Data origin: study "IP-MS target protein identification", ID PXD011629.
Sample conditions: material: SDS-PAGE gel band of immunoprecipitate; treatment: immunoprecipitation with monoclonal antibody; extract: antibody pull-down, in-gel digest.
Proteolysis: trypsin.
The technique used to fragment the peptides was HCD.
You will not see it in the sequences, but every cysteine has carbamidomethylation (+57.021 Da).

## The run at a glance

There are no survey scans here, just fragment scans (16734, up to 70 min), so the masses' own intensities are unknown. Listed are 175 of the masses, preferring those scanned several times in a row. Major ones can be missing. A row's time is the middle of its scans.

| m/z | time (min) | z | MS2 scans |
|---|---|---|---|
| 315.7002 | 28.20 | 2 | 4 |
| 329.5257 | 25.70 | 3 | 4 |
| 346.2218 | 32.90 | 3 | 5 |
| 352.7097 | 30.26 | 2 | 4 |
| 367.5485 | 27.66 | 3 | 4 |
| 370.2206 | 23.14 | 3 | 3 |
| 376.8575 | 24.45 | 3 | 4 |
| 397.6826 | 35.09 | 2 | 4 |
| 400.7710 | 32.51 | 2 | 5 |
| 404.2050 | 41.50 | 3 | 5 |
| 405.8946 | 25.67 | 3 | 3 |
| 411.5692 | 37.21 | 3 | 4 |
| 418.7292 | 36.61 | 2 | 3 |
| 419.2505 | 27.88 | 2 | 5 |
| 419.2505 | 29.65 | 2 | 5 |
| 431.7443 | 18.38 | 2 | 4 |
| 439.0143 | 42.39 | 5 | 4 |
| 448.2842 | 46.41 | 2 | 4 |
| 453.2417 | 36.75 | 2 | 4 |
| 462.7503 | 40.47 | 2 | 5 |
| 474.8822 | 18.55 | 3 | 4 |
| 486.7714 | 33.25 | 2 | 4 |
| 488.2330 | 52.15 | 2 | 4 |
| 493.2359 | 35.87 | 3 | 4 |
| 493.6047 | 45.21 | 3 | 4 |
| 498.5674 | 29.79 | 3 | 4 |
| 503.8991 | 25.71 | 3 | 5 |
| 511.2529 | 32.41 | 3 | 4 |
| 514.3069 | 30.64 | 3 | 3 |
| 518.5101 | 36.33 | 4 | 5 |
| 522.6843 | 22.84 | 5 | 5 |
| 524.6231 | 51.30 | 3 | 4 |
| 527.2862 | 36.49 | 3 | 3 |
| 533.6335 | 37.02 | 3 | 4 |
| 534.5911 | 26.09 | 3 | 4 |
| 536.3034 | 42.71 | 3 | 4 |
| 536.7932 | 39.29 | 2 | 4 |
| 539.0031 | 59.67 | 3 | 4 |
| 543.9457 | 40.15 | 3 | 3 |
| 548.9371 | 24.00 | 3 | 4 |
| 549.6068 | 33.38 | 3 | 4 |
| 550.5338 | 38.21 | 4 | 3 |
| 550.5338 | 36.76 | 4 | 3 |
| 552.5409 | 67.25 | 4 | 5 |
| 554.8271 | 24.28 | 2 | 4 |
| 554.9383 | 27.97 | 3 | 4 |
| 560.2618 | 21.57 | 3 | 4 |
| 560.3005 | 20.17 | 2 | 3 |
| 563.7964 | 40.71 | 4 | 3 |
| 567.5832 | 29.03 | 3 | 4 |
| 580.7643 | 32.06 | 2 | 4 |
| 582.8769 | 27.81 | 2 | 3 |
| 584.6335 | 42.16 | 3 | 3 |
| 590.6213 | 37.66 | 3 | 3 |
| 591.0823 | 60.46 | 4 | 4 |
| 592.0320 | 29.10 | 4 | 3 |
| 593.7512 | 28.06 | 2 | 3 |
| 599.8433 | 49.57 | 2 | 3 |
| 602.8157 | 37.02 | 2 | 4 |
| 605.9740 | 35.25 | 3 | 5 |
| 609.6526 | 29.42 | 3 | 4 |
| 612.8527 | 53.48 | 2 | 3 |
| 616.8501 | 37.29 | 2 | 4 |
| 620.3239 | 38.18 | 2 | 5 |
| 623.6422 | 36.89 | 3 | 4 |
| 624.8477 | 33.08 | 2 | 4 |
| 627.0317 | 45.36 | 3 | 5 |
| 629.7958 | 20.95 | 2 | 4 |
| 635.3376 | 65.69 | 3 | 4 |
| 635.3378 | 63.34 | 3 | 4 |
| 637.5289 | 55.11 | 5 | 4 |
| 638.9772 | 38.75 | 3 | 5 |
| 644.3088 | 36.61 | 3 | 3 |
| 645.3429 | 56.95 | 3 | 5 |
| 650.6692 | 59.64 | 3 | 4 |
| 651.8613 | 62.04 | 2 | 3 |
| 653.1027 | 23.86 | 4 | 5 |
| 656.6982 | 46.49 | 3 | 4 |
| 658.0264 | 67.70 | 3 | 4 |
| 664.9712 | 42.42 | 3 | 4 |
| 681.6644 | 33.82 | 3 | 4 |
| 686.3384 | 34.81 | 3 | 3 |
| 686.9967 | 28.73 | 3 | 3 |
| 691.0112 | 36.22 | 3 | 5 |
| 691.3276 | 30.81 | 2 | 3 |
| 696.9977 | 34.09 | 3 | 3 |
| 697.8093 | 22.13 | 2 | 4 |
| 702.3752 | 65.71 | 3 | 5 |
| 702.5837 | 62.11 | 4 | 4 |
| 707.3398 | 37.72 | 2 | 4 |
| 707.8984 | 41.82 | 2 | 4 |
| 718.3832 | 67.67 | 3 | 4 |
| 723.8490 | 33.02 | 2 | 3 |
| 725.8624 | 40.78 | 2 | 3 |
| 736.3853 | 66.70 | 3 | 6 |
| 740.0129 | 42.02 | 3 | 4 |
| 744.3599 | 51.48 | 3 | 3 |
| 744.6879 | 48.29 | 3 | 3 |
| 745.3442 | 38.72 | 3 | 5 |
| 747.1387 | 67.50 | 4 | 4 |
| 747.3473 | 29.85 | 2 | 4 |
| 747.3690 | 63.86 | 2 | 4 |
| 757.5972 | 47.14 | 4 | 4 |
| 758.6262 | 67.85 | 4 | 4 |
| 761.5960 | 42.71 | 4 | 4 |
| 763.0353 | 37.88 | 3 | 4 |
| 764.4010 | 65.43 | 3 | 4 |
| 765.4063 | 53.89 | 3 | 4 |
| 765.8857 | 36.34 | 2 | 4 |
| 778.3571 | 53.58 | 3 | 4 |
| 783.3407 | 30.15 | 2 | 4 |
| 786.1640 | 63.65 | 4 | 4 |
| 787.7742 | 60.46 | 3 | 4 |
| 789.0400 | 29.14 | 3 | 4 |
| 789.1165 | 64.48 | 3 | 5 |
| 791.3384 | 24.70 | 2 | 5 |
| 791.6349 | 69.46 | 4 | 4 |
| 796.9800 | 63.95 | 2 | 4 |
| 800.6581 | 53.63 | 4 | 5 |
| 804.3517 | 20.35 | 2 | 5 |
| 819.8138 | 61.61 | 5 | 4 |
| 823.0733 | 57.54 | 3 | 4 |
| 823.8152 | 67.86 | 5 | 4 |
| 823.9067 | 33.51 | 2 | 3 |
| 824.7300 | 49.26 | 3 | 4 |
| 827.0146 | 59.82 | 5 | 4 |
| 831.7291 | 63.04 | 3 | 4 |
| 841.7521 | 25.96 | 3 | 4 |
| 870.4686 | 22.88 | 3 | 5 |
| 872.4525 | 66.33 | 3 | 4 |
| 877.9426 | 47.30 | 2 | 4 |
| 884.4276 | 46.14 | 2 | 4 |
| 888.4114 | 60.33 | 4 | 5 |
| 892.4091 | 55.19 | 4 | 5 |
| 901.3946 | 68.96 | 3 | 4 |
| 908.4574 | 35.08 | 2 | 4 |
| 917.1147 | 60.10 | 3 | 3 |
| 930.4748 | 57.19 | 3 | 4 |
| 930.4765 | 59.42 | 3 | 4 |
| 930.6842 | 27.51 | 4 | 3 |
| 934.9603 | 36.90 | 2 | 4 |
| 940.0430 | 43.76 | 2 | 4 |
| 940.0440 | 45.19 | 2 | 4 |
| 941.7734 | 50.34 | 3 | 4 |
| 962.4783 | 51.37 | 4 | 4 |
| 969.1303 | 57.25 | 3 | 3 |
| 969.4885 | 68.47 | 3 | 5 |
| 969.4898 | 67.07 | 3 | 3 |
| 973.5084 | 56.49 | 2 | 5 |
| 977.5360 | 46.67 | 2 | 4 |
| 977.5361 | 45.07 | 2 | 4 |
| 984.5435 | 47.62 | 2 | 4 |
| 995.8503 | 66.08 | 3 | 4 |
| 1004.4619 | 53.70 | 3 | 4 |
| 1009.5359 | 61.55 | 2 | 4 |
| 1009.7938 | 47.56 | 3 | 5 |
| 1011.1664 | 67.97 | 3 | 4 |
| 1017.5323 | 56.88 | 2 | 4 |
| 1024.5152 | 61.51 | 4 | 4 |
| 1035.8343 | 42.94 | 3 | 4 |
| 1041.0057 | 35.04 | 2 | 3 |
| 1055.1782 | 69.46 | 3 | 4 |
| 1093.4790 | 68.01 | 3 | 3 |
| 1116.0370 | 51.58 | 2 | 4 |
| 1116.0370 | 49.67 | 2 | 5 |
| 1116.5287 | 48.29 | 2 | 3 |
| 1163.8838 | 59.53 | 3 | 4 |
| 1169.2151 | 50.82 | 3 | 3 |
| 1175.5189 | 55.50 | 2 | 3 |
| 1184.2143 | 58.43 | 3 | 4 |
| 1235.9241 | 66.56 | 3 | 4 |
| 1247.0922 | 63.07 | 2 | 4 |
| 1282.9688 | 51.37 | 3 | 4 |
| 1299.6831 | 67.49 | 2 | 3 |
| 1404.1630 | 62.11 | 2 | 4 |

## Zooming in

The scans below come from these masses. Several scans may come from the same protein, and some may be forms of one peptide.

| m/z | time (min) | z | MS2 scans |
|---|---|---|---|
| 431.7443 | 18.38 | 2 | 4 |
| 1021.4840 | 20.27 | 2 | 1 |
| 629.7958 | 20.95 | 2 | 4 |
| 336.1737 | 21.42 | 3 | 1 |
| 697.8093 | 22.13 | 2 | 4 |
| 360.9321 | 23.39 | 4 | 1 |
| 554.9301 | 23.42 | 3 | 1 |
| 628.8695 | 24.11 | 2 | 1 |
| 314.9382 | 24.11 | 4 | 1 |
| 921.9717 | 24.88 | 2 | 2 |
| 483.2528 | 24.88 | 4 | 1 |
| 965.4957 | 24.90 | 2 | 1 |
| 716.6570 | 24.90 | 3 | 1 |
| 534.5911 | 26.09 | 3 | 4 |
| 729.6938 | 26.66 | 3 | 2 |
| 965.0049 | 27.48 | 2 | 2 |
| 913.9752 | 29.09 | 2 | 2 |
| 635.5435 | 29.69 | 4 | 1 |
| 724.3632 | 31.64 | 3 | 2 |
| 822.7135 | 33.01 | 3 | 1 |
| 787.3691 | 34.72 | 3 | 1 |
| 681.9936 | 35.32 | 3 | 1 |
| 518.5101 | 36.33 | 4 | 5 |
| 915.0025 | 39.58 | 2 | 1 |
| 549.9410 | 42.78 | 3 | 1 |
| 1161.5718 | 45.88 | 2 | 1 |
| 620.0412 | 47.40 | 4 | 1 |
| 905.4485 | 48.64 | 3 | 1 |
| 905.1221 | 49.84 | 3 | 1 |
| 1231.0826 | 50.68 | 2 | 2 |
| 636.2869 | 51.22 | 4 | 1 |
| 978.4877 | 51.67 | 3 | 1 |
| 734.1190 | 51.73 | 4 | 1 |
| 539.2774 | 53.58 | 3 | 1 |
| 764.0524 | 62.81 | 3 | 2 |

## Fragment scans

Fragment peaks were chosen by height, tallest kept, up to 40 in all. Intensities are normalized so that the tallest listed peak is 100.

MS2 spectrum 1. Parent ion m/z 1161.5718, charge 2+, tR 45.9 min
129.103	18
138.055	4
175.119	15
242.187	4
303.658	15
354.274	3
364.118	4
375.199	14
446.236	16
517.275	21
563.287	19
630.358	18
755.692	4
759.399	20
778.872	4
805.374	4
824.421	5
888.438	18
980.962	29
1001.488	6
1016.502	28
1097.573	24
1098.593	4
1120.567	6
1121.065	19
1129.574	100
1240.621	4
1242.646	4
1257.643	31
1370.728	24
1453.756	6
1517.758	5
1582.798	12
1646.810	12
Best hit: LKSM[Oxidation]EAEM[Oxidation]IQLQEELAAAER
ID confidence: 99%
Peaks accounted for: 175.119 (y1), 242.187 (b2), 364.118 (internal SM[Oxidation]E), 375.199 (y3), 446.236 (y4), 517.275 (y5), 630.358 (y6), 759.399 (y7), 805.374 (b7), 888.438 (y8), 1001.488 (b18-NH3^2), 1016.502 (y9), 1129.574 (y10), 1240.621 (y11-NH3), 1242.646 (b11-CH4SO), 1257.643 (y11), 1370.728 (y12), 1453.756 (y13-CH4SO), 1517.758 (y13), 1582.798 (y14-CH4SO), 1646.810 (y14)

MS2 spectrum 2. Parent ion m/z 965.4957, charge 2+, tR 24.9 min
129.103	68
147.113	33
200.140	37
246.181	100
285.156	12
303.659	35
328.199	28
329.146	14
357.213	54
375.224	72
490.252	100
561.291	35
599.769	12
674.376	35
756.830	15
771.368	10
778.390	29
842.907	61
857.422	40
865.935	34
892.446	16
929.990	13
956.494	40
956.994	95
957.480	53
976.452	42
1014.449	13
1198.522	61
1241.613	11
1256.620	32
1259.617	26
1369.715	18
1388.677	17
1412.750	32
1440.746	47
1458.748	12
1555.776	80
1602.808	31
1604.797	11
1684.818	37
Best hit: AKQTLENERGELAN[Deamidated]EVK
ID confidence: 99%
Peaks accounted for: 129.103 (y1-H2O), 147.113 (y1), 200.140 (b2), 246.181 (y2), 328.199 (b3), 357.213 (y3-H2O), 375.224 (y3), 490.252 (y4), 561.291 (y5), 674.376 (y6), 778.390 (b14^2), 842.907 (b15^2), 857.422 (y15-NH3^2), 865.935 (y15^2), 892.446 (b16^2), 929.990 (y16^2), 956.494 (p-H2O^2), 956.994 (p-NH3^2), 1241.613 (y11-H2O), 1256.620 (b11), 1259.617 (y11), 1369.715 (b12), 1388.677 (y12), 1412.750 (a13), 1440.746 (b13), 1555.776 (b14), 1602.808 (y14), 1684.818 (b15)

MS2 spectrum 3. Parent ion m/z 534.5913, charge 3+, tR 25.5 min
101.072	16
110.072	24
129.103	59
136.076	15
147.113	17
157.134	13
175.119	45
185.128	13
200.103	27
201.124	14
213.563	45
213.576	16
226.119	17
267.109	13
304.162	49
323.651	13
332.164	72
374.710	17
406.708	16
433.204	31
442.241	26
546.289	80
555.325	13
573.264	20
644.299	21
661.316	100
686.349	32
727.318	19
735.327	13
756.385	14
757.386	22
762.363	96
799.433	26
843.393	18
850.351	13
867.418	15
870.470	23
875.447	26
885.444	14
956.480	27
Best hit: NKHEAM[Oxidation]ITDLEER
ID confidence: 95%
Peaks accounted for: 110.072 (H immonium), 175.119 (y1), 226.119 (b2-NH3), 267.109 (internal HE), 304.162 (y2), 332.164 (internal AM[Oxidation]I), 433.204 (y3), 546.289 (y4), 661.316 (y5), 727.318 (b6), 762.363 (y6), 875.447 (y7)
Probable second peptide in the scan: RLGDLQADSEESQR (3+), giving 442.241 (b4), 555.325 (b5), 735.327 (y6), 850.351 (y7), 956.480 (b9)

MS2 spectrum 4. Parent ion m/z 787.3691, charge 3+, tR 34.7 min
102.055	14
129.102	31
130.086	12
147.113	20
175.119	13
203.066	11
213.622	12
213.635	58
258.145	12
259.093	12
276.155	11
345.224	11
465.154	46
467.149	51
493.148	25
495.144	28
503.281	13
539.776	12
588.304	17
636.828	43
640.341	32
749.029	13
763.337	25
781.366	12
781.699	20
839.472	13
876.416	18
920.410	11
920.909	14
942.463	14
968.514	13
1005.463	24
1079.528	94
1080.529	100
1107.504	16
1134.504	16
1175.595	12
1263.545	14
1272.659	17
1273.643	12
Best hit: N[Deamidated]SFREQLEEEEEAKHNLEK
ID confidence: 95%
Peaks accounted for: 102.055 (E immonium), 129.102 (y1-H2O), 130.086 (y1-NH3), 147.113 (y1), 203.066 (b2), 258.145 (y2-H2O), 259.093 (internal EE), 276.155 (y2), 503.281 (y4), 640.341 (y5), 749.029 (y18^3), 763.337 (b6), 781.366 (p-H2O^3), 781.699 (p-NH3^3), 839.472 (y7), 876.416 (b7), 920.410 (b15-H2O^2), 920.909 (b15-NH3^2), 968.514 (y8), 1005.463 (b8), 1079.528 (y17^2), 1080.529 (y9-NH3), 1107.504 (b18^2), 1134.504 (b9), 1263.545 (b10)

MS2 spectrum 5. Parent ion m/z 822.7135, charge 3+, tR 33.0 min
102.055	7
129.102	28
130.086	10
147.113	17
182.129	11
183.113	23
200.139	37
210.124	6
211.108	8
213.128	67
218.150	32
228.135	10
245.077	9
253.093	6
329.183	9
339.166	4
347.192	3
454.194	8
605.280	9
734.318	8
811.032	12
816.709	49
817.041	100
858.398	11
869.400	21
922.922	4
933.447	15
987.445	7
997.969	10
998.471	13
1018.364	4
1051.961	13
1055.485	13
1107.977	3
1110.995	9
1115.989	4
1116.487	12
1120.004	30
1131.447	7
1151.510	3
Best hit: QVEDEKNSFREQLEEEEEAK
ID confidence: 99%
Peaks accounted for: 102.055 (E immonium), 129.102 (y1-H2O), 130.086 (y1-NH3), 147.113 (y1), 200.139 (a2), 210.124 (b2-H2O), 211.108 (b2-NH3), 218.150 (y2), 228.135 (b2), 245.077 (internal ED), 329.183 (a3), 339.166 (b3-H2O), 347.192 (y3), 454.194 (b4-H2O), 605.280 (y5), 734.318 (y6), 816.709 (p-H2O^3), 817.041 (p-NH3^3), 858.398 (b14-NH3^2), 869.400 (y14^2), 922.922 (b15-NH3^2), 933.447 (y15^2), 987.445 (b16-NH3^2), 997.969 (y16^2), 998.471 (y16^2 M+1), 1051.961 (b17-NH3^2), 1055.485 (y17^2), 1110.995 (y18-H2O^2), 1115.989 (b18-H2O^2), 1116.487 (b18-NH3^2), 1120.004 (y18^2), 1151.510 (b19-H2O^2)

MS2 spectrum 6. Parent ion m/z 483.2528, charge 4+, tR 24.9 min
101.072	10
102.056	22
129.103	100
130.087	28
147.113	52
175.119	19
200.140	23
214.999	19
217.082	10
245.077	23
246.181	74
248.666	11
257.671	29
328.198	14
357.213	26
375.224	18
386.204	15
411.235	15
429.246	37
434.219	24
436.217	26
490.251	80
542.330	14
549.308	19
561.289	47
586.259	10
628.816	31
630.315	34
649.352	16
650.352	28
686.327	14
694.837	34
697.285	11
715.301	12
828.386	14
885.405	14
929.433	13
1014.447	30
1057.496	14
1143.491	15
Same neutral mass as scan 2, in a different charge state and at about the same time. The peaks in common include that scan's b2, b3, y1, y2, y3, y4 and y5.
Best hit: AKQTLENERGELAN[Deamidated]EVK
ID confidence: 99%
Peaks accounted for: 101.072 (Q immonium), 102.056 (E immonium), 129.103 (y1-H2O), 130.087 (y1-NH3), 147.113 (y1), 200.140 (b2), 217.082 (internal N[Deamidated]E-CO), 245.077 (internal N[Deamidated]E), 246.181 (y2), 328.198 (b3), 357.213 (y3-H2O), 375.224 (y3), 411.235 (b4-H2O), 429.246 (b4), 490.251 (y4), 542.330 (b5), 561.289 (y5), 628.816 (b11^2), 630.315 (y11^2), 686.327 (y12-NH3^2), 694.837 (y12^2)

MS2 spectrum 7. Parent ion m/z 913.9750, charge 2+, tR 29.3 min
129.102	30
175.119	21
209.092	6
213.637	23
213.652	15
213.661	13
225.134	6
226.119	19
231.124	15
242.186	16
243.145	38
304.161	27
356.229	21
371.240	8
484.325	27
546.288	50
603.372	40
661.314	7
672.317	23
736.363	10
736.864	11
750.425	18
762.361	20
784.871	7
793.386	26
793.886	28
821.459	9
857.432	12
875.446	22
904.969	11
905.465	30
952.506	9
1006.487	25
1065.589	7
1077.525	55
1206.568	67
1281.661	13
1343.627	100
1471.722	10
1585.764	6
Relative to scan 3, this peptide measures about 225.18 Da heavier. The peaks in common include that scan's y1, y2, y4, y5, y6 and y7. Moved by the same mass: that scan's b6 to 952.506 (b8 here).
Best hit: LKNKHEAMITDLEER
ID confidence: 99%
Peaks accounted for: 175.119 (y1), 242.186 (b2), 243.145 (internal KN), 304.161 (y2), 356.229 (b3), 371.240 (internal KNK), 484.325 (b4), 546.288 (y4), 603.372 (b5-H2O), 661.314 (y5), 672.317 (y11^2), 736.363 (y12^2), 736.864 (y12^2 M+1), 750.425 (b6), 762.361 (y6), 784.871 (y13-NH3^2), 793.386 (y13^2), 793.886 (y13^2 M+1), 821.459 (b7), 857.432 (y14^2), 875.446 (y7), 904.969 (p-H2O^2), 905.465 (p-NH3^2), 952.506 (b8), 1006.487 (y8), 1065.589 (b9), 1077.525 (y9), 1206.568 (y10), 1281.661 (b11), 1343.627 (y11), 1471.722 (y12), 1585.764 (y13)

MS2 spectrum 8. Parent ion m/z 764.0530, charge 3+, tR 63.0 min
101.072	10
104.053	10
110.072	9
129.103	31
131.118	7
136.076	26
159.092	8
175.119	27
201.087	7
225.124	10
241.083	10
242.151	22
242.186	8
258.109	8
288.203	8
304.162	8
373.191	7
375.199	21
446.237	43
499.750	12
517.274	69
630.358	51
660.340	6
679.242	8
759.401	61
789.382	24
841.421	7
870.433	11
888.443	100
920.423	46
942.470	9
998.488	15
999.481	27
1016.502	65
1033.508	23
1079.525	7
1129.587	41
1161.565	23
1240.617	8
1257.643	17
Against scan 1, this peptide measures about 31.99 Da lighter. Shared peaks include that scan's y4, y5, y6, y7, y8, y9, y10 and y11.
Best hit: LKSMEAEMIQLQEELAAAER
ID confidence: 99%
Peaks accounted for: 101.072 (Q immonium), 104.053 (M immonium), 175.119 (y1), 201.087 (internal EA), 242.151 (internal IQ), 242.186 (b2), 258.109 (internal QE), 304.162 (y2), 373.191 (internal MIQ), 375.199 (y3), 446.237 (y4), 499.750 (y9-H2O^2), 517.274 (y5), 630.358 (y6), 660.340 (b6), 759.401 (y7), 789.382 (b7), 870.433 (y8-H2O), 888.443 (y8), 920.423 (b8), 998.488 (y9-H2O), 999.481 (y9-NH3), 1016.502 (y9), 1033.508 (b9), 1129.587 (y10), 1161.565 (b10), 1240.617 (y11-NH3), 1257.643 (y11)

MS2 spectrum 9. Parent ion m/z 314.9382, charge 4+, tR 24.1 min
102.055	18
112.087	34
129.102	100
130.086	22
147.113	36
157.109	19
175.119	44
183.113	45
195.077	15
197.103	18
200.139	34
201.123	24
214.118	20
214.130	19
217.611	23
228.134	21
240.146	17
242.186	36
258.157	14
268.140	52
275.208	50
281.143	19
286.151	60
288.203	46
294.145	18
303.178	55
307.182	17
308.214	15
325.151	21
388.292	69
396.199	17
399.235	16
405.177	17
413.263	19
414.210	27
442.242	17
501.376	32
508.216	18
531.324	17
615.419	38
Best hit: REQEVNILKK
ID confidence: 99%
Peaks accounted for: 102.055 (E immonium), 112.087 (R-NH3 immonium), 129.102 (y1-H2O), 130.086 (y1-NH3), 147.113 (y1), 258.157 (a2), 268.140 (b2-H2O), 275.208 (y2), 286.151 (b2), 308.214 (y5^2), 388.292 (y3), 396.199 (b3-H2O), 413.263 (y7-H2O^2), 414.210 (b3), 501.376 (y4), 615.419 (y5)

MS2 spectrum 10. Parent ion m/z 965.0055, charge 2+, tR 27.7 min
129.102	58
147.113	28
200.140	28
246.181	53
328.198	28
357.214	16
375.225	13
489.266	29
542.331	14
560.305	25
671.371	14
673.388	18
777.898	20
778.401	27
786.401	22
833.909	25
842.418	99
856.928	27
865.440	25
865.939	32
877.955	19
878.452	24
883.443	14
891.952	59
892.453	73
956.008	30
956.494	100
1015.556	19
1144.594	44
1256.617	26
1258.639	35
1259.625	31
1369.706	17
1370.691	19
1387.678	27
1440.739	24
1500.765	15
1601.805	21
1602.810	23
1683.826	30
Relative to scan 2, this peptide measures about 0.98 Da lighter. Shared peaks include scan 2's b2, b3, b11, b12, b13, y1, y2 and y3. Moved by the same mass, divided by the ion's charge: that scan's b14^2 to 777.898, b15 to 1683.826, b15^2 to 842.418, b16^2 to 891.952, y4 to 489.266.
Best hit: AKQTLENERGELANEVK
ID confidence: 99%
Peaks accounted for: 129.102 (y1-H2O), 147.113 (y1), 200.140 (b2), 246.181 (y2), 328.198 (b3), 357.214 (y3-H2O), 375.225 (y3), 489.266 (y4), 542.331 (b5), 560.305 (y5), 671.371 (b6), 673.388 (y6), 777.898 (b14^2), 778.401 (b14^2 M+1), 833.909 (b15-NH3^2), 842.418 (b15^2), 856.928 (y15-NH3^2), 865.440 (y15^2), 865.939 (y15^2 M+1), 883.443 (b16-NH3^2), 891.952 (b16^2), 892.453 (b16^2 M+1), 956.008 (p-H2O^2), 956.494 (p-NH3^2), 1015.556 (y9), 1144.594 (y10), 1256.617 (b11), 1258.639 (y11), 1369.706 (b12), 1387.678 (y12), 1440.739 (b13), 1500.765 (y13), 1601.805 (y14), 1602.810 (y14 M+1), 1683.826 (b15)

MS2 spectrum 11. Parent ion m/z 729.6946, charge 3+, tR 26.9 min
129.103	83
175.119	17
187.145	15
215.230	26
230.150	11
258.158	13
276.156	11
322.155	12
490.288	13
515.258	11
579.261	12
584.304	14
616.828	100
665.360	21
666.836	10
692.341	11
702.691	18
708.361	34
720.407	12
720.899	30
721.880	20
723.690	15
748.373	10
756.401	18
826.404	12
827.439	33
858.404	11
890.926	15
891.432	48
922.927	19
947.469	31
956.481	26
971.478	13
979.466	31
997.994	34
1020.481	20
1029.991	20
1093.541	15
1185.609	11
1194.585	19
Best hit: KTLEEEAKTHEAQIQEM[Oxidation]R
ID confidence: 99%
Peaks accounted for: 175.119 (y1), 230.150 (b2), 258.158 (y2-CH4SO), 322.155 (y2), 515.258 (y4-CH4SO), 584.304 (b10^2), 692.341 (y5), 708.361 (p-CH4SO^3), 723.690 (p-H2O^3), 748.373 (b13^2), 756.401 (y6-CH4SO), 826.404 (y14-CH4SO^2), 827.439 (y7-CH4SO), 858.404 (y14^2), 890.926 (y15-CH4SO^2), 891.432 (y7), 922.927 (y15^2), 947.469 (y16-CH4SO^2), 956.481 (y8-CH4SO), 979.466 (y16^2), 997.994 (y17-CH4SO^2), 1020.481 (y8), 1029.991 (y17^2), 1093.541 (y9-CH4SO), 1194.585 (y10-CH4SO)

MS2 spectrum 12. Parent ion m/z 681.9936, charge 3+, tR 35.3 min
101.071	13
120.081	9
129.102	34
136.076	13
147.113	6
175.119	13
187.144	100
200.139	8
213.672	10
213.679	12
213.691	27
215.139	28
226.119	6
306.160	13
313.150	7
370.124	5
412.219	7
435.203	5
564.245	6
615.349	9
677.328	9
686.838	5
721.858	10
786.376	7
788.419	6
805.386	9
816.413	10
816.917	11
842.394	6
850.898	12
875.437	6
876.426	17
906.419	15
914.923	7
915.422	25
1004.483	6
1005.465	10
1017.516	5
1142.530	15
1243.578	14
Best hit: TLEEEAKTHEAQIQ[Deamidated]EMR
ID confidence: 99%
Peaks accounted for: 101.071 (Q immonium), 175.119 (y1), 187.144 (a2), 200.139 (internal AK), 215.139 (b2), 306.160 (y2), 435.203 (y3), 564.245 (y4), 677.328 (y5), 721.858 (y12^2), 786.376 (y13^2), 805.386 (y6), 842.394 (y14-NH3^2), 850.898 (y14^2), 876.426 (y7), 906.419 (y15-H2O^2), 915.422 (y15^2), 1005.465 (y8), 1142.530 (y9), 1243.578 (y10)

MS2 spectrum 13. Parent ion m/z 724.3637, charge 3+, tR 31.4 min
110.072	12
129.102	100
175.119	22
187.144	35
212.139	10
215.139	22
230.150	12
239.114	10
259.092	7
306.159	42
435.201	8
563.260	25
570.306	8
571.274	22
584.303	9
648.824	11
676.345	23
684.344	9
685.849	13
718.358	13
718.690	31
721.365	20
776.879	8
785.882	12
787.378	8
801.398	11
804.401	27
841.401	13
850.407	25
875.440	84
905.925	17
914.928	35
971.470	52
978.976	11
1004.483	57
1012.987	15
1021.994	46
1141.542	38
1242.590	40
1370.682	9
Compared with scan 11, the neutral mass is about 15.99 Da lighter. Shared peaks include scan 11's b2, b10^2 and y1. Shifted by that mass, divided by the ion's charge: that scan's y2 to 306.159, y5 to 676.345, y7 to 875.440, y8 to 1004.483, y14^2 to 850.407.
Best hit: KTLEEEAKTHEAQIQEMR
ID confidence: 99%
Peaks accounted for: 110.072 (H immonium), 175.119 (y1), 187.144 (internal TL-CO), 212.139 (b2-H2O), 215.139 (internal TL), 230.150 (b2), 239.114 (internal TH), 259.092 (internal EE), 306.159 (y2), 435.201 (y3), 563.260 (y4), 571.274 (y9^2), 584.303 (b10^2), 648.824 (b11^2), 676.345 (y5), 684.344 (b12^2), 685.849 (y11^2), 718.358 (p-H2O^3), 718.690 (p-NH3^3), 721.365 (y12^2), 776.879 (y13-H2O^2), 785.882 (y13^2), 787.378 (y6-NH3), 801.398 (b7), 804.401 (y6), 841.401 (y14-H2O^2), 850.407 (y14^2), 875.440 (y7), 905.925 (y15-H2O^2), 914.928 (y15^2), 971.470 (y16^2), 1004.483 (y8), 1012.987 (y17-H2O^2), 1021.994 (y17^2), 1141.542 (y9), 1242.590 (y10), 1370.682 (y11)

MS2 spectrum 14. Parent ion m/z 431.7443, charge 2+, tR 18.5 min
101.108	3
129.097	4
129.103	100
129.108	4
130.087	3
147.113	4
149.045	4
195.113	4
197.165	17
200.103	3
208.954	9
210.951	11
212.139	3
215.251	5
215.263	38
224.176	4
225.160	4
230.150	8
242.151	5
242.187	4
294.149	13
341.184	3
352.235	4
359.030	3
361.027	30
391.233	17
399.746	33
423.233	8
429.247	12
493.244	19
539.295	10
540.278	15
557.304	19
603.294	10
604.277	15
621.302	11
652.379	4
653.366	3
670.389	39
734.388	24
Best hit: KLQAQM[Oxidation]K
ID confidence: 99%
Peaks accounted for: 101.108 (a1), 129.103 (y1-H2O), 130.087 (y1-NH3), 147.113 (y1), 212.139 (b4-H2O^2), 224.176 (b2-H2O), 225.160 (b2-NH3), 230.150 (y2-CH4SO), 242.187 (b2), 294.149 (y2), 352.235 (b3-H2O), 399.746 (p-CH4SO^2), 423.233 (p-NH3^2), 429.247 (y4-CH4SO), 493.244 (y4), 557.304 (y5-CH4SO), 604.277 (y5-NH3), 621.302 (y5), 652.379 (b6-CH4SO), 670.389 (y6-CH4SO), 734.388 (y6)

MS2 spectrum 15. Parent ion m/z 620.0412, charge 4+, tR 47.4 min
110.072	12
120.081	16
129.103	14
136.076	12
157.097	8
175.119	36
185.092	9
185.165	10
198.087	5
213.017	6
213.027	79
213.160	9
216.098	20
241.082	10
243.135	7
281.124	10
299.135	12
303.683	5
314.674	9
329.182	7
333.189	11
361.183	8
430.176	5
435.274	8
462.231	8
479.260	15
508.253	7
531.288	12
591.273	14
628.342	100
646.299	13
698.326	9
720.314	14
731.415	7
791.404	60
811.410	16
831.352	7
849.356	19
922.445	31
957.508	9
Best hit: KM[Oxidation]QQNIQELEEQLEEEESAR
ID confidence: 90%
Peaks accounted for: 175.119 (y1), 333.189 (y3), 462.231 (y4), 591.273 (y5), 646.299 (b5), 720.314 (y6), 831.352 (y7-H2O), 849.356 (y7)

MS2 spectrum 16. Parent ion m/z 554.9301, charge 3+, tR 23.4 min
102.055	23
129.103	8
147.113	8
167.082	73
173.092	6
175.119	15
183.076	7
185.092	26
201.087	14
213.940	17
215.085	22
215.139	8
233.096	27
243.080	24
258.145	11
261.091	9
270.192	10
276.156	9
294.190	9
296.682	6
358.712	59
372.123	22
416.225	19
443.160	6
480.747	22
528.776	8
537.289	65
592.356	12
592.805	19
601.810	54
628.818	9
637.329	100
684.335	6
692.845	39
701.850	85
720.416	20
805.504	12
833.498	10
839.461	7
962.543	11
Best hit: EMEAELEDERKQR
ID confidence: 99%
Peaks accounted for: 102.055 (a1), 173.092 (internal EA-CO), 175.119 (y1), 183.076 (internal EA-H2O), 201.087 (internal EA), 233.096 (a2), 243.080 (b2-H2O), 261.091 (b2), 294.190 (y4^2), 358.712 (y5^2), 372.123 (b3-H2O), 416.225 (y6^2), 443.160 (b4-H2O), 480.747 (y7^2), 528.776 (y8-NH3^2), 537.289 (y8^2), 592.805 (y9-H2O^2), 601.810 (y9^2), 628.818 (y10-NH3^2), 637.329 (y10^2), 692.845 (y11-H2O^2), 701.850 (y11^2)
Probable second peptide in the scan: RLPPQQIEK (2+), giving 147.113 (y1), 270.192 (b2), 276.156 (y2), 592.356 (b5), 720.416 (b6), 833.498 (b7), 839.461 (y7), 962.543 (b8)

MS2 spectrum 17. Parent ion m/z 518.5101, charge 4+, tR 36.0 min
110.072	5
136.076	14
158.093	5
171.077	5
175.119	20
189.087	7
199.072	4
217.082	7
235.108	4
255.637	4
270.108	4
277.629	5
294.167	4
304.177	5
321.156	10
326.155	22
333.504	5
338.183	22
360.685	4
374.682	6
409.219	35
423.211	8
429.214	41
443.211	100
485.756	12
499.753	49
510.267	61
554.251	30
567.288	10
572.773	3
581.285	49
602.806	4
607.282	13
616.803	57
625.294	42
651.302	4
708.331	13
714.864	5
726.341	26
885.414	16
Best hit: RHEMPPHIYAITDTAYR
ID confidence: 99%
Peaks accounted for: 110.072 (H immonium), 136.076 (Y immonium), 158.093 (y1-NH3), 175.119 (y1), 189.087 (internal TD-CO), 199.072 (internal TD-H2O), 217.082 (internal TD), 235.108 (internal YA), 255.637 (y4^2), 277.629 (b4^2), 294.167 (b2), 321.156 (y2-NH3), 326.155 (b5^2), 333.504 (b8^3), 338.183 (y2), 374.682 (b6^2), 409.219 (y3), 423.211 (b3), 443.211 (b7^2), 499.753 (b8^2), 510.267 (y4), 554.251 (b4), 572.773 (b9-NH3^2), 581.285 (b9^2), 607.282 (y5-H2O), 616.803 (b10^2), 625.294 (y5), 651.302 (b5), 708.331 (y6-H2O), 714.864 (b12-H2O^2), 726.341 (y6), 885.414 (b7)

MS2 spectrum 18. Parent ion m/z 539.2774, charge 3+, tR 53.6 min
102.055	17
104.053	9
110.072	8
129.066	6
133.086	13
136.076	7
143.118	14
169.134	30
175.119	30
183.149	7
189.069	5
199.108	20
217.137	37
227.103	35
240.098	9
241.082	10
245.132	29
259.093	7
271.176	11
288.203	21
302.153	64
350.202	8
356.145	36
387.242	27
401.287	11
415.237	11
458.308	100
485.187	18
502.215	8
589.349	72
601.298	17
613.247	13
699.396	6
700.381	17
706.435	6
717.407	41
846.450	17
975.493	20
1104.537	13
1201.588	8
Best hit: IMGIPEEEQMGLLR
ID confidence: 99%
Peaks accounted for: 102.055 (E immonium), 104.053 (M immonium), 175.119 (y1), 189.069 (internal MG), 199.108 (internal PE-CO), 217.137 (a2), 227.103 (internal PE), 241.082 (internal EE-H2O), 245.132 (b2), 259.093 (internal EE), 271.176 (y2-NH3), 288.203 (y2), 302.153 (b3), 356.145 (internal PEE), 387.242 (a4), 401.287 (y3), 415.237 (b4), 458.308 (y4), 485.187 (internal PEEE), 589.349 (y5), 601.298 (y10^2), 613.247 (internal PEEEQ), 700.381 (y6-NH3), 717.407 (y6), 846.450 (y7), 975.493 (y8), 1104.537 (y9), 1201.588 (y10)

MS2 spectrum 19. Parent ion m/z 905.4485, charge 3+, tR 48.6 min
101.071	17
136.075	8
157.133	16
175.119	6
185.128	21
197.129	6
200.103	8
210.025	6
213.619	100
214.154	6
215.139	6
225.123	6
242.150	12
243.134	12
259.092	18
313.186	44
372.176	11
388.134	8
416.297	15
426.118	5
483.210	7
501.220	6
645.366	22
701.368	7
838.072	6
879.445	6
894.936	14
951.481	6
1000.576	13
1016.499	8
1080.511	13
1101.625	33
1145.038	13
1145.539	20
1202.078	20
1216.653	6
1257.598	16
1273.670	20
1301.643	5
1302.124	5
Best hit: IAQLEEELEEEQGN[Deamidated]TELINDRLK
ID confidence: 99%
Peaks accounted for: 101.071 (Q immonium), 157.133 (a2), 185.128 (b2), 200.103 (internal AQ), 214.154 (internal QL-CO), 215.139 (internal LE-CO), 225.123 (internal LE-H2O), 242.150 (internal QL), 243.134 (internal LE), 259.092 (internal EE), 313.186 (b3), 372.176 (internal LEE), 388.134 (internal EEE), 416.297 (y3), 501.220 (internal LEEE), 645.366 (y5), 701.368 (y12^2), 894.936 (y15^2), 951.481 (y16^2), 1000.576 (y8), 1080.511 (y18^2), 1101.625 (y9), 1145.038 (y19^2), 1145.539 (y19^2 M+1), 1216.653 (y10), 1273.670 (y11)

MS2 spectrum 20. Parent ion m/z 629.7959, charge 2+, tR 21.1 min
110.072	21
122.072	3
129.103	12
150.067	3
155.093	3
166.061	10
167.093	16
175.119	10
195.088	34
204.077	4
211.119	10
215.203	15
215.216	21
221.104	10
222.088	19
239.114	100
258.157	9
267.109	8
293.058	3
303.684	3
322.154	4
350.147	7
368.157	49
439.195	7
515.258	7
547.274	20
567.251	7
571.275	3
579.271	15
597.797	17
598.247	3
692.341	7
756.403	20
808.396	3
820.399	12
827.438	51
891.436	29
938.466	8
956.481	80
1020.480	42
Compared with scan 11, the neutral mass is about 928.48 Da lighter. Recurring here: scan 11's y1, y2, y5, y7 and y8.
Best hit: THEAQIQEM[Oxidation]R
ID confidence: 99%
Peaks accounted for: 110.072 (H immonium), 175.119 (y1), 211.119 (a2), 221.104 (b2-H2O), 239.114 (b2), 258.157 (y2-CH4SO), 267.109 (internal HE), 322.154 (y2), 350.147 (b3-H2O), 368.157 (b3), 439.195 (b4), 515.258 (y4-CH4SO), 547.274 (y9-CH4SO^2), 567.251 (b5), 579.271 (y9^2), 597.797 (p-CH4SO^2), 692.341 (y5), 756.403 (y6-CH4SO), 808.396 (b7), 820.399 (y6), 827.438 (y7-CH4SO), 891.436 (y7), 956.481 (y8-CH4SO), 1020.480 (y8)

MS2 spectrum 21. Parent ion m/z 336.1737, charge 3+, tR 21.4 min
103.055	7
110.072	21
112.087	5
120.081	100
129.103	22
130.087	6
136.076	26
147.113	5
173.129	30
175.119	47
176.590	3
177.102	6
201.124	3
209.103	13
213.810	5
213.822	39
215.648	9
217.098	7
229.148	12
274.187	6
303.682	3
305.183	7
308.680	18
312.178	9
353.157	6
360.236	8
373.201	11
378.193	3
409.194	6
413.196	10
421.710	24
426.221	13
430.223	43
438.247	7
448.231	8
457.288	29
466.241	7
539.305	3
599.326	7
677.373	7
Best hit: FNEGERVR
ID confidence: 99%
Peaks accounted for: 112.087 (R-NH3 immonium), 120.081 (F immonium), 175.119 (y1), 215.648 (y3^2), 274.187 (y2), 308.680 (y5^2), 373.201 (y6^2), 421.710 (y7-NH3^2), 430.223 (y7^2), 599.326 (y5-NH3)

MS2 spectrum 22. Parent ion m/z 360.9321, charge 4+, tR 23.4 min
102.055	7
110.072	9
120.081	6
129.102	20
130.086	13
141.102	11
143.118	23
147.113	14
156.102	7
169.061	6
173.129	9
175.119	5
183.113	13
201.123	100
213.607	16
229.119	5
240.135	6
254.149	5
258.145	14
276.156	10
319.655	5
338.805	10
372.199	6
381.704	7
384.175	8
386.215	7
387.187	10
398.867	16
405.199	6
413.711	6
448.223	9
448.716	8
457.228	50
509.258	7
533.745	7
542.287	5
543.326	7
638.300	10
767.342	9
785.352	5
Best hit: DLEGLSQRHEEK
ID confidence: 99%
Peaks accounted for: 102.055 (E immonium), 110.072 (H immonium), 129.102 (y1-H2O), 130.086 (y1-NH3), 147.113 (y1), 201.123 (a2), 229.119 (b2), 258.145 (y2-H2O), 276.156 (y2), 372.199 (internal SQR), 387.187 (y3-H2O), 405.199 (y3), 413.711 (y6^2), 448.223 (y7-H2O^2), 448.716 (y7-NH3^2), 457.228 (y7^2), 509.258 (internal SQRH), 542.287 (y9^2)

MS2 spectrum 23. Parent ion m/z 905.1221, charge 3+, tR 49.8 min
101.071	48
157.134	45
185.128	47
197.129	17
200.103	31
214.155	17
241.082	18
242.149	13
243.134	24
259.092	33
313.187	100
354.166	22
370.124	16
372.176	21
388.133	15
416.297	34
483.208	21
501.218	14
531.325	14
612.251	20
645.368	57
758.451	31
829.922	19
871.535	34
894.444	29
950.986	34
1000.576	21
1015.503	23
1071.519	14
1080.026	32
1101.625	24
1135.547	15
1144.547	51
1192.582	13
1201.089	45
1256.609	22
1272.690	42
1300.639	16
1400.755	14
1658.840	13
Against scan 19, this peptide measures about 0.98 Da lighter. Shared peaks include that scan's b2, b3, y3, y5, y8 and y9. Shifted by that mass, divided by the ion's charge: that scan's y11 to 1272.690, y15^2 to 894.444, y16^2 to 950.986, y18^2 to 1080.026, y19^2 to 1144.547.
Best hit: IAQLEEELEEEQGNTELINDRLK
ID confidence: 99%
Peaks accounted for: 101.071 (Q immonium), 157.134 (a2), 185.128 (b2), 200.103 (internal AQ), 214.155 (internal QL-CO), 241.082 (internal EE-H2O), 242.149 (internal QL), 243.134 (internal LE), 259.092 (internal EE), 313.187 (b3), 354.166 (internal LEE-H2O), 370.124 (internal EEE-H2O), 372.176 (internal LEE), 388.133 (internal EEE), 416.297 (y3), 501.218 (internal LEEE), 531.325 (y4), 645.368 (y5), 758.451 (y6), 829.922 (y14^2), 871.535 (y7), 894.444 (y15^2), 950.986 (y16^2), 1000.576 (y8), 1015.503 (y17^2), 1071.519 (y18-NH3^2), 1080.026 (y18^2), 1101.625 (y9), 1135.547 (y19-H2O^2), 1144.547 (y19^2), 1192.582 (y20-NH3^2), 1201.089 (y20^2), 1256.609 (y21-NH3^2), 1272.690 (y11), 1300.639 (y22^2), 1400.755 (y12), 1658.840 (y14)

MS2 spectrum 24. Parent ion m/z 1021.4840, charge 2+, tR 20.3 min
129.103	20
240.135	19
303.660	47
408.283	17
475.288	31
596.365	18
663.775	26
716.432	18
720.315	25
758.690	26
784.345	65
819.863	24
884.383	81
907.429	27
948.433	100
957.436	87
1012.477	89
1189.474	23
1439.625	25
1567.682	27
Best hit: VEEEEERCQHLQAEKK
ID confidence: 99%
Peaks accounted for: 129.103 (y1-H2O), 475.288 (y4), 663.775 (b10^2), 716.432 (y6), 720.315 (b11^2), 784.345 (b12^2), 819.863 (b13^2), 884.383 (b14^2), 907.429 (y14^2), 948.433 (b15^2), 1012.477 (p-H2O^2), 1189.474 (b9), 1439.625 (b11), 1567.682 (b12)

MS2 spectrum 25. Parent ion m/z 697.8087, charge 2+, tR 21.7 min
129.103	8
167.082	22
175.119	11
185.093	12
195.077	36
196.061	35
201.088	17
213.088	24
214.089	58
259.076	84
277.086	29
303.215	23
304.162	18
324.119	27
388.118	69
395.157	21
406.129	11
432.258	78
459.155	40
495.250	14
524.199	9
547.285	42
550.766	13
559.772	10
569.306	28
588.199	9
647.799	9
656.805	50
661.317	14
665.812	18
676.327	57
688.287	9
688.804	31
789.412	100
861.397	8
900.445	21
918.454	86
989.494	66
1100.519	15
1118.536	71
Best hit: EM[Oxidation]EAELEDERK
ID confidence: 99%
Peaks accounted for: 129.103 (y1-H2O), 201.088 (internal EA), 213.088 (b2-CH4SO), 259.076 (b2-H2O), 277.086 (b2), 303.215 (y2), 388.118 (b3-H2O), 406.129 (b3), 432.258 (y3), 459.155 (b4-H2O), 495.250 (y8^2), 547.285 (y4), 550.766 (y9-H2O^2), 559.772 (y9^2), 588.199 (b5-H2O), 665.812 (p-CH4SO^2), 676.327 (y5), 688.804 (p-H2O^2), 789.412 (y6), 900.445 (y7-H2O), 918.454 (y7), 989.494 (y8), 1100.519 (y9-H2O), 1118.536 (y9)

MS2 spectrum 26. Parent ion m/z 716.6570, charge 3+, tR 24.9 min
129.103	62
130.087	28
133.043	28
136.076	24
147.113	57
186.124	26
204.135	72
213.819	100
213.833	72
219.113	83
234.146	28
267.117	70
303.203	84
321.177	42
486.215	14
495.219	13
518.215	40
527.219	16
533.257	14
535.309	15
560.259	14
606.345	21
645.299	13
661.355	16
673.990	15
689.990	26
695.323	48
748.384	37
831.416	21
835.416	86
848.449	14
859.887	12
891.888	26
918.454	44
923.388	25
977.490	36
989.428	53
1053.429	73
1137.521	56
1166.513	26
Best hit: QFRTEM[Oxidation]EDLM[Oxidation]SSKDDVGK
ID confidence: 99%
Peaks accounted for: 129.103 (y1-H2O), 130.087 (y1-NH3), 147.113 (y1), 186.124 (y2-H2O), 204.135 (y2), 303.203 (y3), 518.215 (b8-H2O^2), 527.219 (b8^2), 533.257 (y5), 645.299 (b5-NH3), 661.355 (y6), 695.323 (p-CH4SO^3), 748.384 (y7), 835.416 (y8), 918.454 (y9-CH4SO), 923.388 (b15^2), 989.428 (b8-CH4SO), 1053.429 (b8), 1166.513 (b9)

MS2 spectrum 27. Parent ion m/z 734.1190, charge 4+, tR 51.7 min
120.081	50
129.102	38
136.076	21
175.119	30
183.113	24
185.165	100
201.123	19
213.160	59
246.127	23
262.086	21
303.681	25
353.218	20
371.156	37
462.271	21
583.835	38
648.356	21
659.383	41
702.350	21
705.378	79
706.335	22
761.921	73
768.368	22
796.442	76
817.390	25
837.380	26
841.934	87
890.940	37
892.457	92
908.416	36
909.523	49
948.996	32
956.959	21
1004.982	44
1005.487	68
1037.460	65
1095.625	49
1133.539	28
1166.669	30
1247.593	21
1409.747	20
Best hit: FSKVEDMAELTCLNEASVLHNLKER
ID confidence: 99%
Peaks accounted for: 120.081 (F immonium), 175.119 (y1), 185.165 (internal VL-CO), 213.160 (internal VL), 262.086 (internal TC), 462.271 (b4), 583.835 (y10^2), 648.356 (y11^2), 659.383 (y5), 705.378 (y12^2), 706.335 (b6), 761.921 (y13^2), 796.442 (y6), 837.380 (b7), 841.934 (y14^2), 892.457 (y15^2), 908.416 (b8), 909.523 (y7), 948.996 (y16^2), 1037.460 (b9), 1095.625 (y9), 1166.669 (y10), 1409.747 (y12)

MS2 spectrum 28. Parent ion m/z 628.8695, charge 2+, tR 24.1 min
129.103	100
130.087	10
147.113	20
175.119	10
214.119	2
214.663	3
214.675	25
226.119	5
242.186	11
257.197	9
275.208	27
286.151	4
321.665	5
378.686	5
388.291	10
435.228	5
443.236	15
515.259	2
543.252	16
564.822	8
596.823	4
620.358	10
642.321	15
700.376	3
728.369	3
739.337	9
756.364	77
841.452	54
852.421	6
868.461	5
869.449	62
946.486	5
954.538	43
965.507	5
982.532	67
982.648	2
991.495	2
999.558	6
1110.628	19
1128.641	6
Same neutral mass as scan 9, at another charge and at about the same time. Shared peaks include that scan's b2, y1, y2 and y3.
Best hit: REQEVNILKK
ID confidence: 99%
Peaks accounted for: 129.103 (y1-H2O), 130.087 (y1-NH3), 147.113 (y1), 214.119 (internal VN), 242.186 (internal LK), 257.197 (y2-H2O), 275.208 (y2), 286.151 (b2), 321.665 (b5^2), 378.686 (b6^2), 388.291 (y3), 435.228 (b7^2), 515.259 (a4), 543.252 (b4), 620.358 (p-NH3^2), 642.321 (b5), 728.369 (a6), 739.337 (b6-NH3), 756.364 (b6), 841.452 (a7), 852.421 (b7-NH3), 869.449 (b7), 954.538 (a8), 965.507 (b8-NH3), 982.532 (b8), 1110.628 (b9)

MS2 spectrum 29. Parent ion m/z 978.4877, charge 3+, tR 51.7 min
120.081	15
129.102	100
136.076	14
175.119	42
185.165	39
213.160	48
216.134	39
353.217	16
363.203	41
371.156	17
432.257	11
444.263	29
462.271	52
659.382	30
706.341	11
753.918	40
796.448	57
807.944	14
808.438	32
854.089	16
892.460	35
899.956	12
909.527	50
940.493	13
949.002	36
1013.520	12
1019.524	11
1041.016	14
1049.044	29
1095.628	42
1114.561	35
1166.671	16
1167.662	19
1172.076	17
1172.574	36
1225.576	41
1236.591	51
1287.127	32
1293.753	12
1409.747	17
The same neutral mass as scan 27, in a different charge state and at about the same time. Recurring here: scan 27's y5, y6, y7, y9, y10, y12, y15^2 and y16^2.
Best hit: FSKVEDMAELTCLNEASVLHNLKER
ID confidence: 99%
Peaks accounted for: 120.081 (F immonium), 175.119 (y1), 185.165 (internal VL-CO), 213.160 (internal VL), 216.134 (internal SK), 363.203 (b3), 432.257 (y3), 444.263 (b4-H2O), 462.271 (b4), 659.382 (y5), 706.341 (b6), 796.448 (y6), 892.460 (y15^2), 909.527 (y7), 940.493 (y16-NH3^2), 949.002 (y16^2), 1013.520 (y17^2), 1049.044 (y18^2), 1095.628 (y9), 1114.561 (y19^2), 1166.671 (y10), 1172.076 (y20^2), 1172.574 (y20^2 M+1), 1236.591 (y21^2), 1409.747 (y12)

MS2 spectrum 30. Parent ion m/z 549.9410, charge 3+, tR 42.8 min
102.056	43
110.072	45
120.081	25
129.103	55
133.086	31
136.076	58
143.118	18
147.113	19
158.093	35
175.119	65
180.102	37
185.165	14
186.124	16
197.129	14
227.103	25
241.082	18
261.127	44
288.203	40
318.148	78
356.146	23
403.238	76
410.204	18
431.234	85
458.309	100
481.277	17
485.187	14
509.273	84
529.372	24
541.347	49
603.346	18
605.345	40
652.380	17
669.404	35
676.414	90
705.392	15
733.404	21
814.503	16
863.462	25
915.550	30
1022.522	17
Against scan 18, the neutral mass is about 31.99 Da heavier. Recurring here: that scan's y1, y2 and y4.
Best hit: IM[Oxidation]GIPEEEQM[Oxidation]GLLR
ID confidence: 99%
Peaks accounted for: 102.056 (E immonium), 158.093 (y1-NH3), 175.119 (y1), 197.129 (b2-CH4SO), 261.127 (b2), 288.203 (y2), 318.148 (b3), 356.146 (internal PEE), 403.238 (a4), 431.234 (b4), 458.309 (y4), 485.187 (internal PEEE), 541.347 (y5-CH4SO), 605.345 (y5), 669.404 (y6-CH4SO), 733.404 (y6)

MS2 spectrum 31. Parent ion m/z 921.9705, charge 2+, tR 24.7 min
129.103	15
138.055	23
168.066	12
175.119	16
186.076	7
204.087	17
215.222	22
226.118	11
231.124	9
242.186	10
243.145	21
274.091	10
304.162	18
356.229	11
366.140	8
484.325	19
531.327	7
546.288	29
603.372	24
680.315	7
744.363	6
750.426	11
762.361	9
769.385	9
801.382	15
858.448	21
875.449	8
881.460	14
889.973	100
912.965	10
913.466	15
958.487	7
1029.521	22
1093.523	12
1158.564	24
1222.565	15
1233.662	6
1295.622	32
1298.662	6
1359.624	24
Relative to scan 7, the neutral mass is about 15.99 Da heavier. The peaks in common include scan 7's b3, b4, b6, y1, y2, y4, y6 and y7. Moved by the same mass, divided by the ion's charge: that scan's y9 to 1093.523, y10 to 1222.565, y11 to 1359.624, y11^2 to 680.315, y12^2 to 744.363.
Best hit: LKNKHEAM[Oxidation]ITDLEER
ID confidence: 99%
Peaks accounted for: 175.119 (y1), 242.186 (b2), 304.162 (y2), 356.229 (b3), 484.325 (b4), 546.288 (y4), 603.372 (b5-H2O), 680.315 (y11^2), 744.363 (y12^2), 750.426 (b6), 762.361 (y6), 769.385 (y13-CH4SO^2), 801.382 (y13^2), 875.449 (y7), 889.973 (p-CH4SO^2), 912.965 (p-H2O^2), 913.466 (p-NH3^2), 958.487 (y8-CH4SO), 1029.521 (y9-CH4SO), 1093.523 (y9), 1158.564 (y10-CH4SO), 1222.565 (y10), 1233.662 (b11-CH4SO), 1295.622 (y11-CH4SO), 1359.624 (y11)

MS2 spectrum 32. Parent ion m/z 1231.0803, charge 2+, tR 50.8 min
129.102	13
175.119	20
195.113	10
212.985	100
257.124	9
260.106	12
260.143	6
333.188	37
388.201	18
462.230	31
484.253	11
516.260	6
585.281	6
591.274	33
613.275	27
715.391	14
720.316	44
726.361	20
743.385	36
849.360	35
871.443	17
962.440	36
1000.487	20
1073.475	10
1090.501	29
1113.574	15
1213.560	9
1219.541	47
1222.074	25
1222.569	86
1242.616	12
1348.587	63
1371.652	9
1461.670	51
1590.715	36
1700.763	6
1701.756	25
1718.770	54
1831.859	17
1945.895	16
Relative to scan 15, this peptide measures about 15.99 Da lighter. Shared peaks include that scan's y1, y3, y4, y5, y6 and y7.
Best hit: KMQQNIQELEEQLEEEESAR
ID confidence: 99%
Peaks accounted for: 175.119 (y1), 257.124 (internal QQ), 260.106 (internal MQ), 260.143 (b2), 333.188 (y3), 388.201 (b3), 462.230 (y4), 484.253 (internal QQNI), 516.260 (b4), 591.274 (y5), 613.275 (b5-NH3), 715.391 (a6), 720.316 (y6), 726.361 (b6-NH3), 743.385 (b6), 849.360 (y7), 871.443 (b7), 962.440 (y8), 1000.487 (b8), 1073.475 (y9-NH3), 1090.501 (y9), 1113.574 (b9), 1219.541 (y10), 1222.074 (p-H2O^2), 1222.569 (p-NH3^2), 1242.616 (b10), 1348.587 (y11), 1371.652 (b11), 1461.670 (y12), 1590.715 (y13), 1700.763 (y14-H2O), 1701.756 (y14-NH3), 1718.770 (y14), 1831.859 (y15), 1945.895 (y16)

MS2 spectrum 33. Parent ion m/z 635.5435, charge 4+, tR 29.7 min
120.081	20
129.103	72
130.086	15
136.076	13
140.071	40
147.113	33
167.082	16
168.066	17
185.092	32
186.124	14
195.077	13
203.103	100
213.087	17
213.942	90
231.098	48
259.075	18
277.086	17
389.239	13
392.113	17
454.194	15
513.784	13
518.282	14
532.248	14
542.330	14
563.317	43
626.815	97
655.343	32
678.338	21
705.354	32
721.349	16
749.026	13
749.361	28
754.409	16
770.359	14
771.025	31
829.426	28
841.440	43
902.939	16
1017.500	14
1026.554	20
Best hit: TEM[Oxidation]EDLM[Oxidation]SSKDDVGKSVHELEK
ID confidence: 99%
Peaks accounted for: 129.103 (y1-H2O), 130.086 (y1-NH3), 147.113 (y1), 186.124 (internal GK), 203.103 (a2), 213.087 (b2-H2O), 231.098 (b2), 259.075 (internal EM[Oxidation]-H2O), 277.086 (internal EM[Oxidation]), 389.239 (y3), 392.113 (internal M[Oxidation]ED), 513.784 (y9^2), 518.282 (y4), 563.317 (y10^2), 655.343 (y5), 678.338 (y12^2), 721.349 (y19^3), 754.409 (y6), 770.359 (y20^3), 829.426 (y15^2), 841.440 (y7), 902.939 (y16^2), 1026.554 (y9)

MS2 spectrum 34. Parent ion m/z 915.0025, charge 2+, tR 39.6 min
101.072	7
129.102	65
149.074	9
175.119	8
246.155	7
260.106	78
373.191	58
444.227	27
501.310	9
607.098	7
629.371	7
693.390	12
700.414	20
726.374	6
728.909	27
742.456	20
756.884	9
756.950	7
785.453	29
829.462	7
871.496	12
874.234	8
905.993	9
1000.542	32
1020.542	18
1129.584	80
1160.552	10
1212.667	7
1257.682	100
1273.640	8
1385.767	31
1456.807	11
Best hit: MQLAKKEEELQAALAR
ID confidence: 99%
Peaks accounted for: 101.072 (Q immonium), 175.119 (y1), 246.155 (y2), 260.106 (b2), 373.191 (b3), 444.227 (b4), 501.310 (y5), 629.371 (y6), 693.390 (y12^2), 700.414 (b6), 728.909 (y13^2), 742.456 (y7), 785.453 (y14^2), 829.462 (b7), 871.496 (y8), 905.993 (p-H2O^2), 1000.542 (y9), 1129.584 (y10), 1257.682 (y11), 1385.767 (y12), 1456.807 (y13)

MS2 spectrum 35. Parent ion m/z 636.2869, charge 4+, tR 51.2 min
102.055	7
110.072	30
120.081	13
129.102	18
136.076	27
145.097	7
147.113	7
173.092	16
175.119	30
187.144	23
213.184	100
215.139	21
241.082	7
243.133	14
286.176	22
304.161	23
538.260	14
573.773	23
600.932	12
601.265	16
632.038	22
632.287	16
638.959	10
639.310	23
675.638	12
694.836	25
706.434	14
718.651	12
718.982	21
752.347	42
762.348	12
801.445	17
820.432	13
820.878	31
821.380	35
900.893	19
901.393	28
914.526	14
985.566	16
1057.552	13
Best hit: QELEEICHDLEARVEEEEER
ID confidence: 90%
Peaks accounted for: 102.055 (E immonium), 110.072 (H immonium), 175.119 (y1), 241.082 (b2-NH3), 304.161 (y2), 573.773 (y9^2), 600.932 (y14^3), 601.265 (y14^3 M+1), 632.038 (p-NH3^4), 632.287 (p-NH3^4 M+1), 694.836 (y11^2), 752.347 (y12^2), 762.348 (y18^3), 820.878 (y13^2), 821.380 (y13^2 M+1), 900.893 (y14^2), 901.393 (y7-H2O)

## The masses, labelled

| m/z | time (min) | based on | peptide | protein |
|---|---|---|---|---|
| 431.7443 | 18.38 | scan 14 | KLQAQM[Oxidation]K | MYH9 (or a close relative) |
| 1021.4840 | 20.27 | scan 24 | VEEEEERCQHLQAEKK | MYH9 |
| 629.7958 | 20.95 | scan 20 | THEAQIQEM[Oxidation]R | MYH9 |
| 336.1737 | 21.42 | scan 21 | FNEGERVR | MYH9 |
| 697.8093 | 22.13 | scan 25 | EM[Oxidation]EAELEDERK | MYH9 |
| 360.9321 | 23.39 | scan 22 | DLEGLSQRHEEK | MYH9 |
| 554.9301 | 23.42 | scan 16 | EMEAELEDERKQR | MYH9 |
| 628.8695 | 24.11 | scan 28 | REQEVNILKK | MYH9 |
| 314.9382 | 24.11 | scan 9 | REQEVNILKK | MYH9 |
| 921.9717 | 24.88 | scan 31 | LKNKHEAM[Oxidation]ITDLEER | MYH9 |
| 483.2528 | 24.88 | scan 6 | AKQTLENERGELAN[Deamidated]EVK | MYH9 |
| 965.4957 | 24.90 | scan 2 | AKQTLENERGELAN[Deamidated]EVK | MYH9 |
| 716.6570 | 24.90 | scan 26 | QFRTEM[Oxidation]EDLM[Oxidation]SSKDDVGK | MYH9 |
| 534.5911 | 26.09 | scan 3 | NKHEAM[Oxidation]ITDLEER | MYH9 |
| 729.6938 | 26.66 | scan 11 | KTLEEEAKTHEAQIQEM[Oxidation]R | MYH9 |
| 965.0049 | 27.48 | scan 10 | AKQTLENERGELANEVK | MYH9 |
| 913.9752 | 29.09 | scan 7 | LKNKHEAMITDLEER | MYH9 |
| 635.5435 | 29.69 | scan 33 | TEM[Oxidation]EDLM[Oxidation]SSKDDVGKSVHELEK | MYH9 |
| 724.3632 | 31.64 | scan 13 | KTLEEEAKTHEAQIQEMR | MYH9 |
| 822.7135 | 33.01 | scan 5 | QVEDEKNSFREQLEEEEEAK | MYH9 |
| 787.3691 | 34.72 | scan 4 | N[Deamidated]SFREQLEEEEEAKHNLEK | MYH9 |
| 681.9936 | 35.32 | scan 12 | TLEEEAKTHEAQIQ[Deamidated]EMR | MYH9 |
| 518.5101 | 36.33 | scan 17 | RHEMPPHIYAITDTAYR | MYH9 |
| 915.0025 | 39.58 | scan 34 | MQLAKKEEELQAALAR | MYH9 (or a close relative) |
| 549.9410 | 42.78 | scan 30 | IM[Oxidation]GIPEEEQM[Oxidation]GLLR | MYH9 |
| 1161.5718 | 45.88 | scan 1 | LKSM[Oxidation]EAEM[Oxidation]IQLQEELAAAER | MYH9 |
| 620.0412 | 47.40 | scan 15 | KM[Oxidation]QQNIQELEEQLEEEESAR | MYH9 |
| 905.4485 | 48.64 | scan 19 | IAQLEEELEEEQGN[Deamidated]TELINDRLK | MYH9 |
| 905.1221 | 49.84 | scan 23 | IAQLEEELEEEQGNTELINDRLK | MYH9 |
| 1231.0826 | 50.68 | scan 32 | KMQQNIQELEEQLEEEESAR | MYH9 |
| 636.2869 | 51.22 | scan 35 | QELEEICHDLEARVEEEEER | MYH9 |
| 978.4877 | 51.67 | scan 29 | FSKVEDMAELTCLNEASVLHNLKER | MYH9 |
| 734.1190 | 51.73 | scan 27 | FSKVEDMAELTCLNEASVLHNLKER | MYH9 |
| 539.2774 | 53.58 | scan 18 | IMGIPEEEQMGLLR | MYH9 |
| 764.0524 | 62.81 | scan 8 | LKSMEAEMIQLQEELAAAER | MYH9 |

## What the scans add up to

- Scans 1, 2, 3, 4, 5, 6, 7, 8, 9, 10, 11, 12, 13, 14, 15, 16, 17, 18, 19, 20, 21, 22, 23, 24, 25, 26, 27, 28, 29, 30, 31, 32, 33, 34 and 35: 25 peptides of Myosin-9 (MYH9, P35579, Homo sapiens). These scans cover residues 80-104, 143-159, 328-341, 911-959, 1021-1035, 1076-1091, 1165-1191, 1218-1234, 1261-1268, 1333-1357, 1393-1404, 1501-1525, 1593-1605, 1642-1648, 1675-1694 and 1731-1753 of its 1960 residues. 2 of the peptides could also come from a close relative.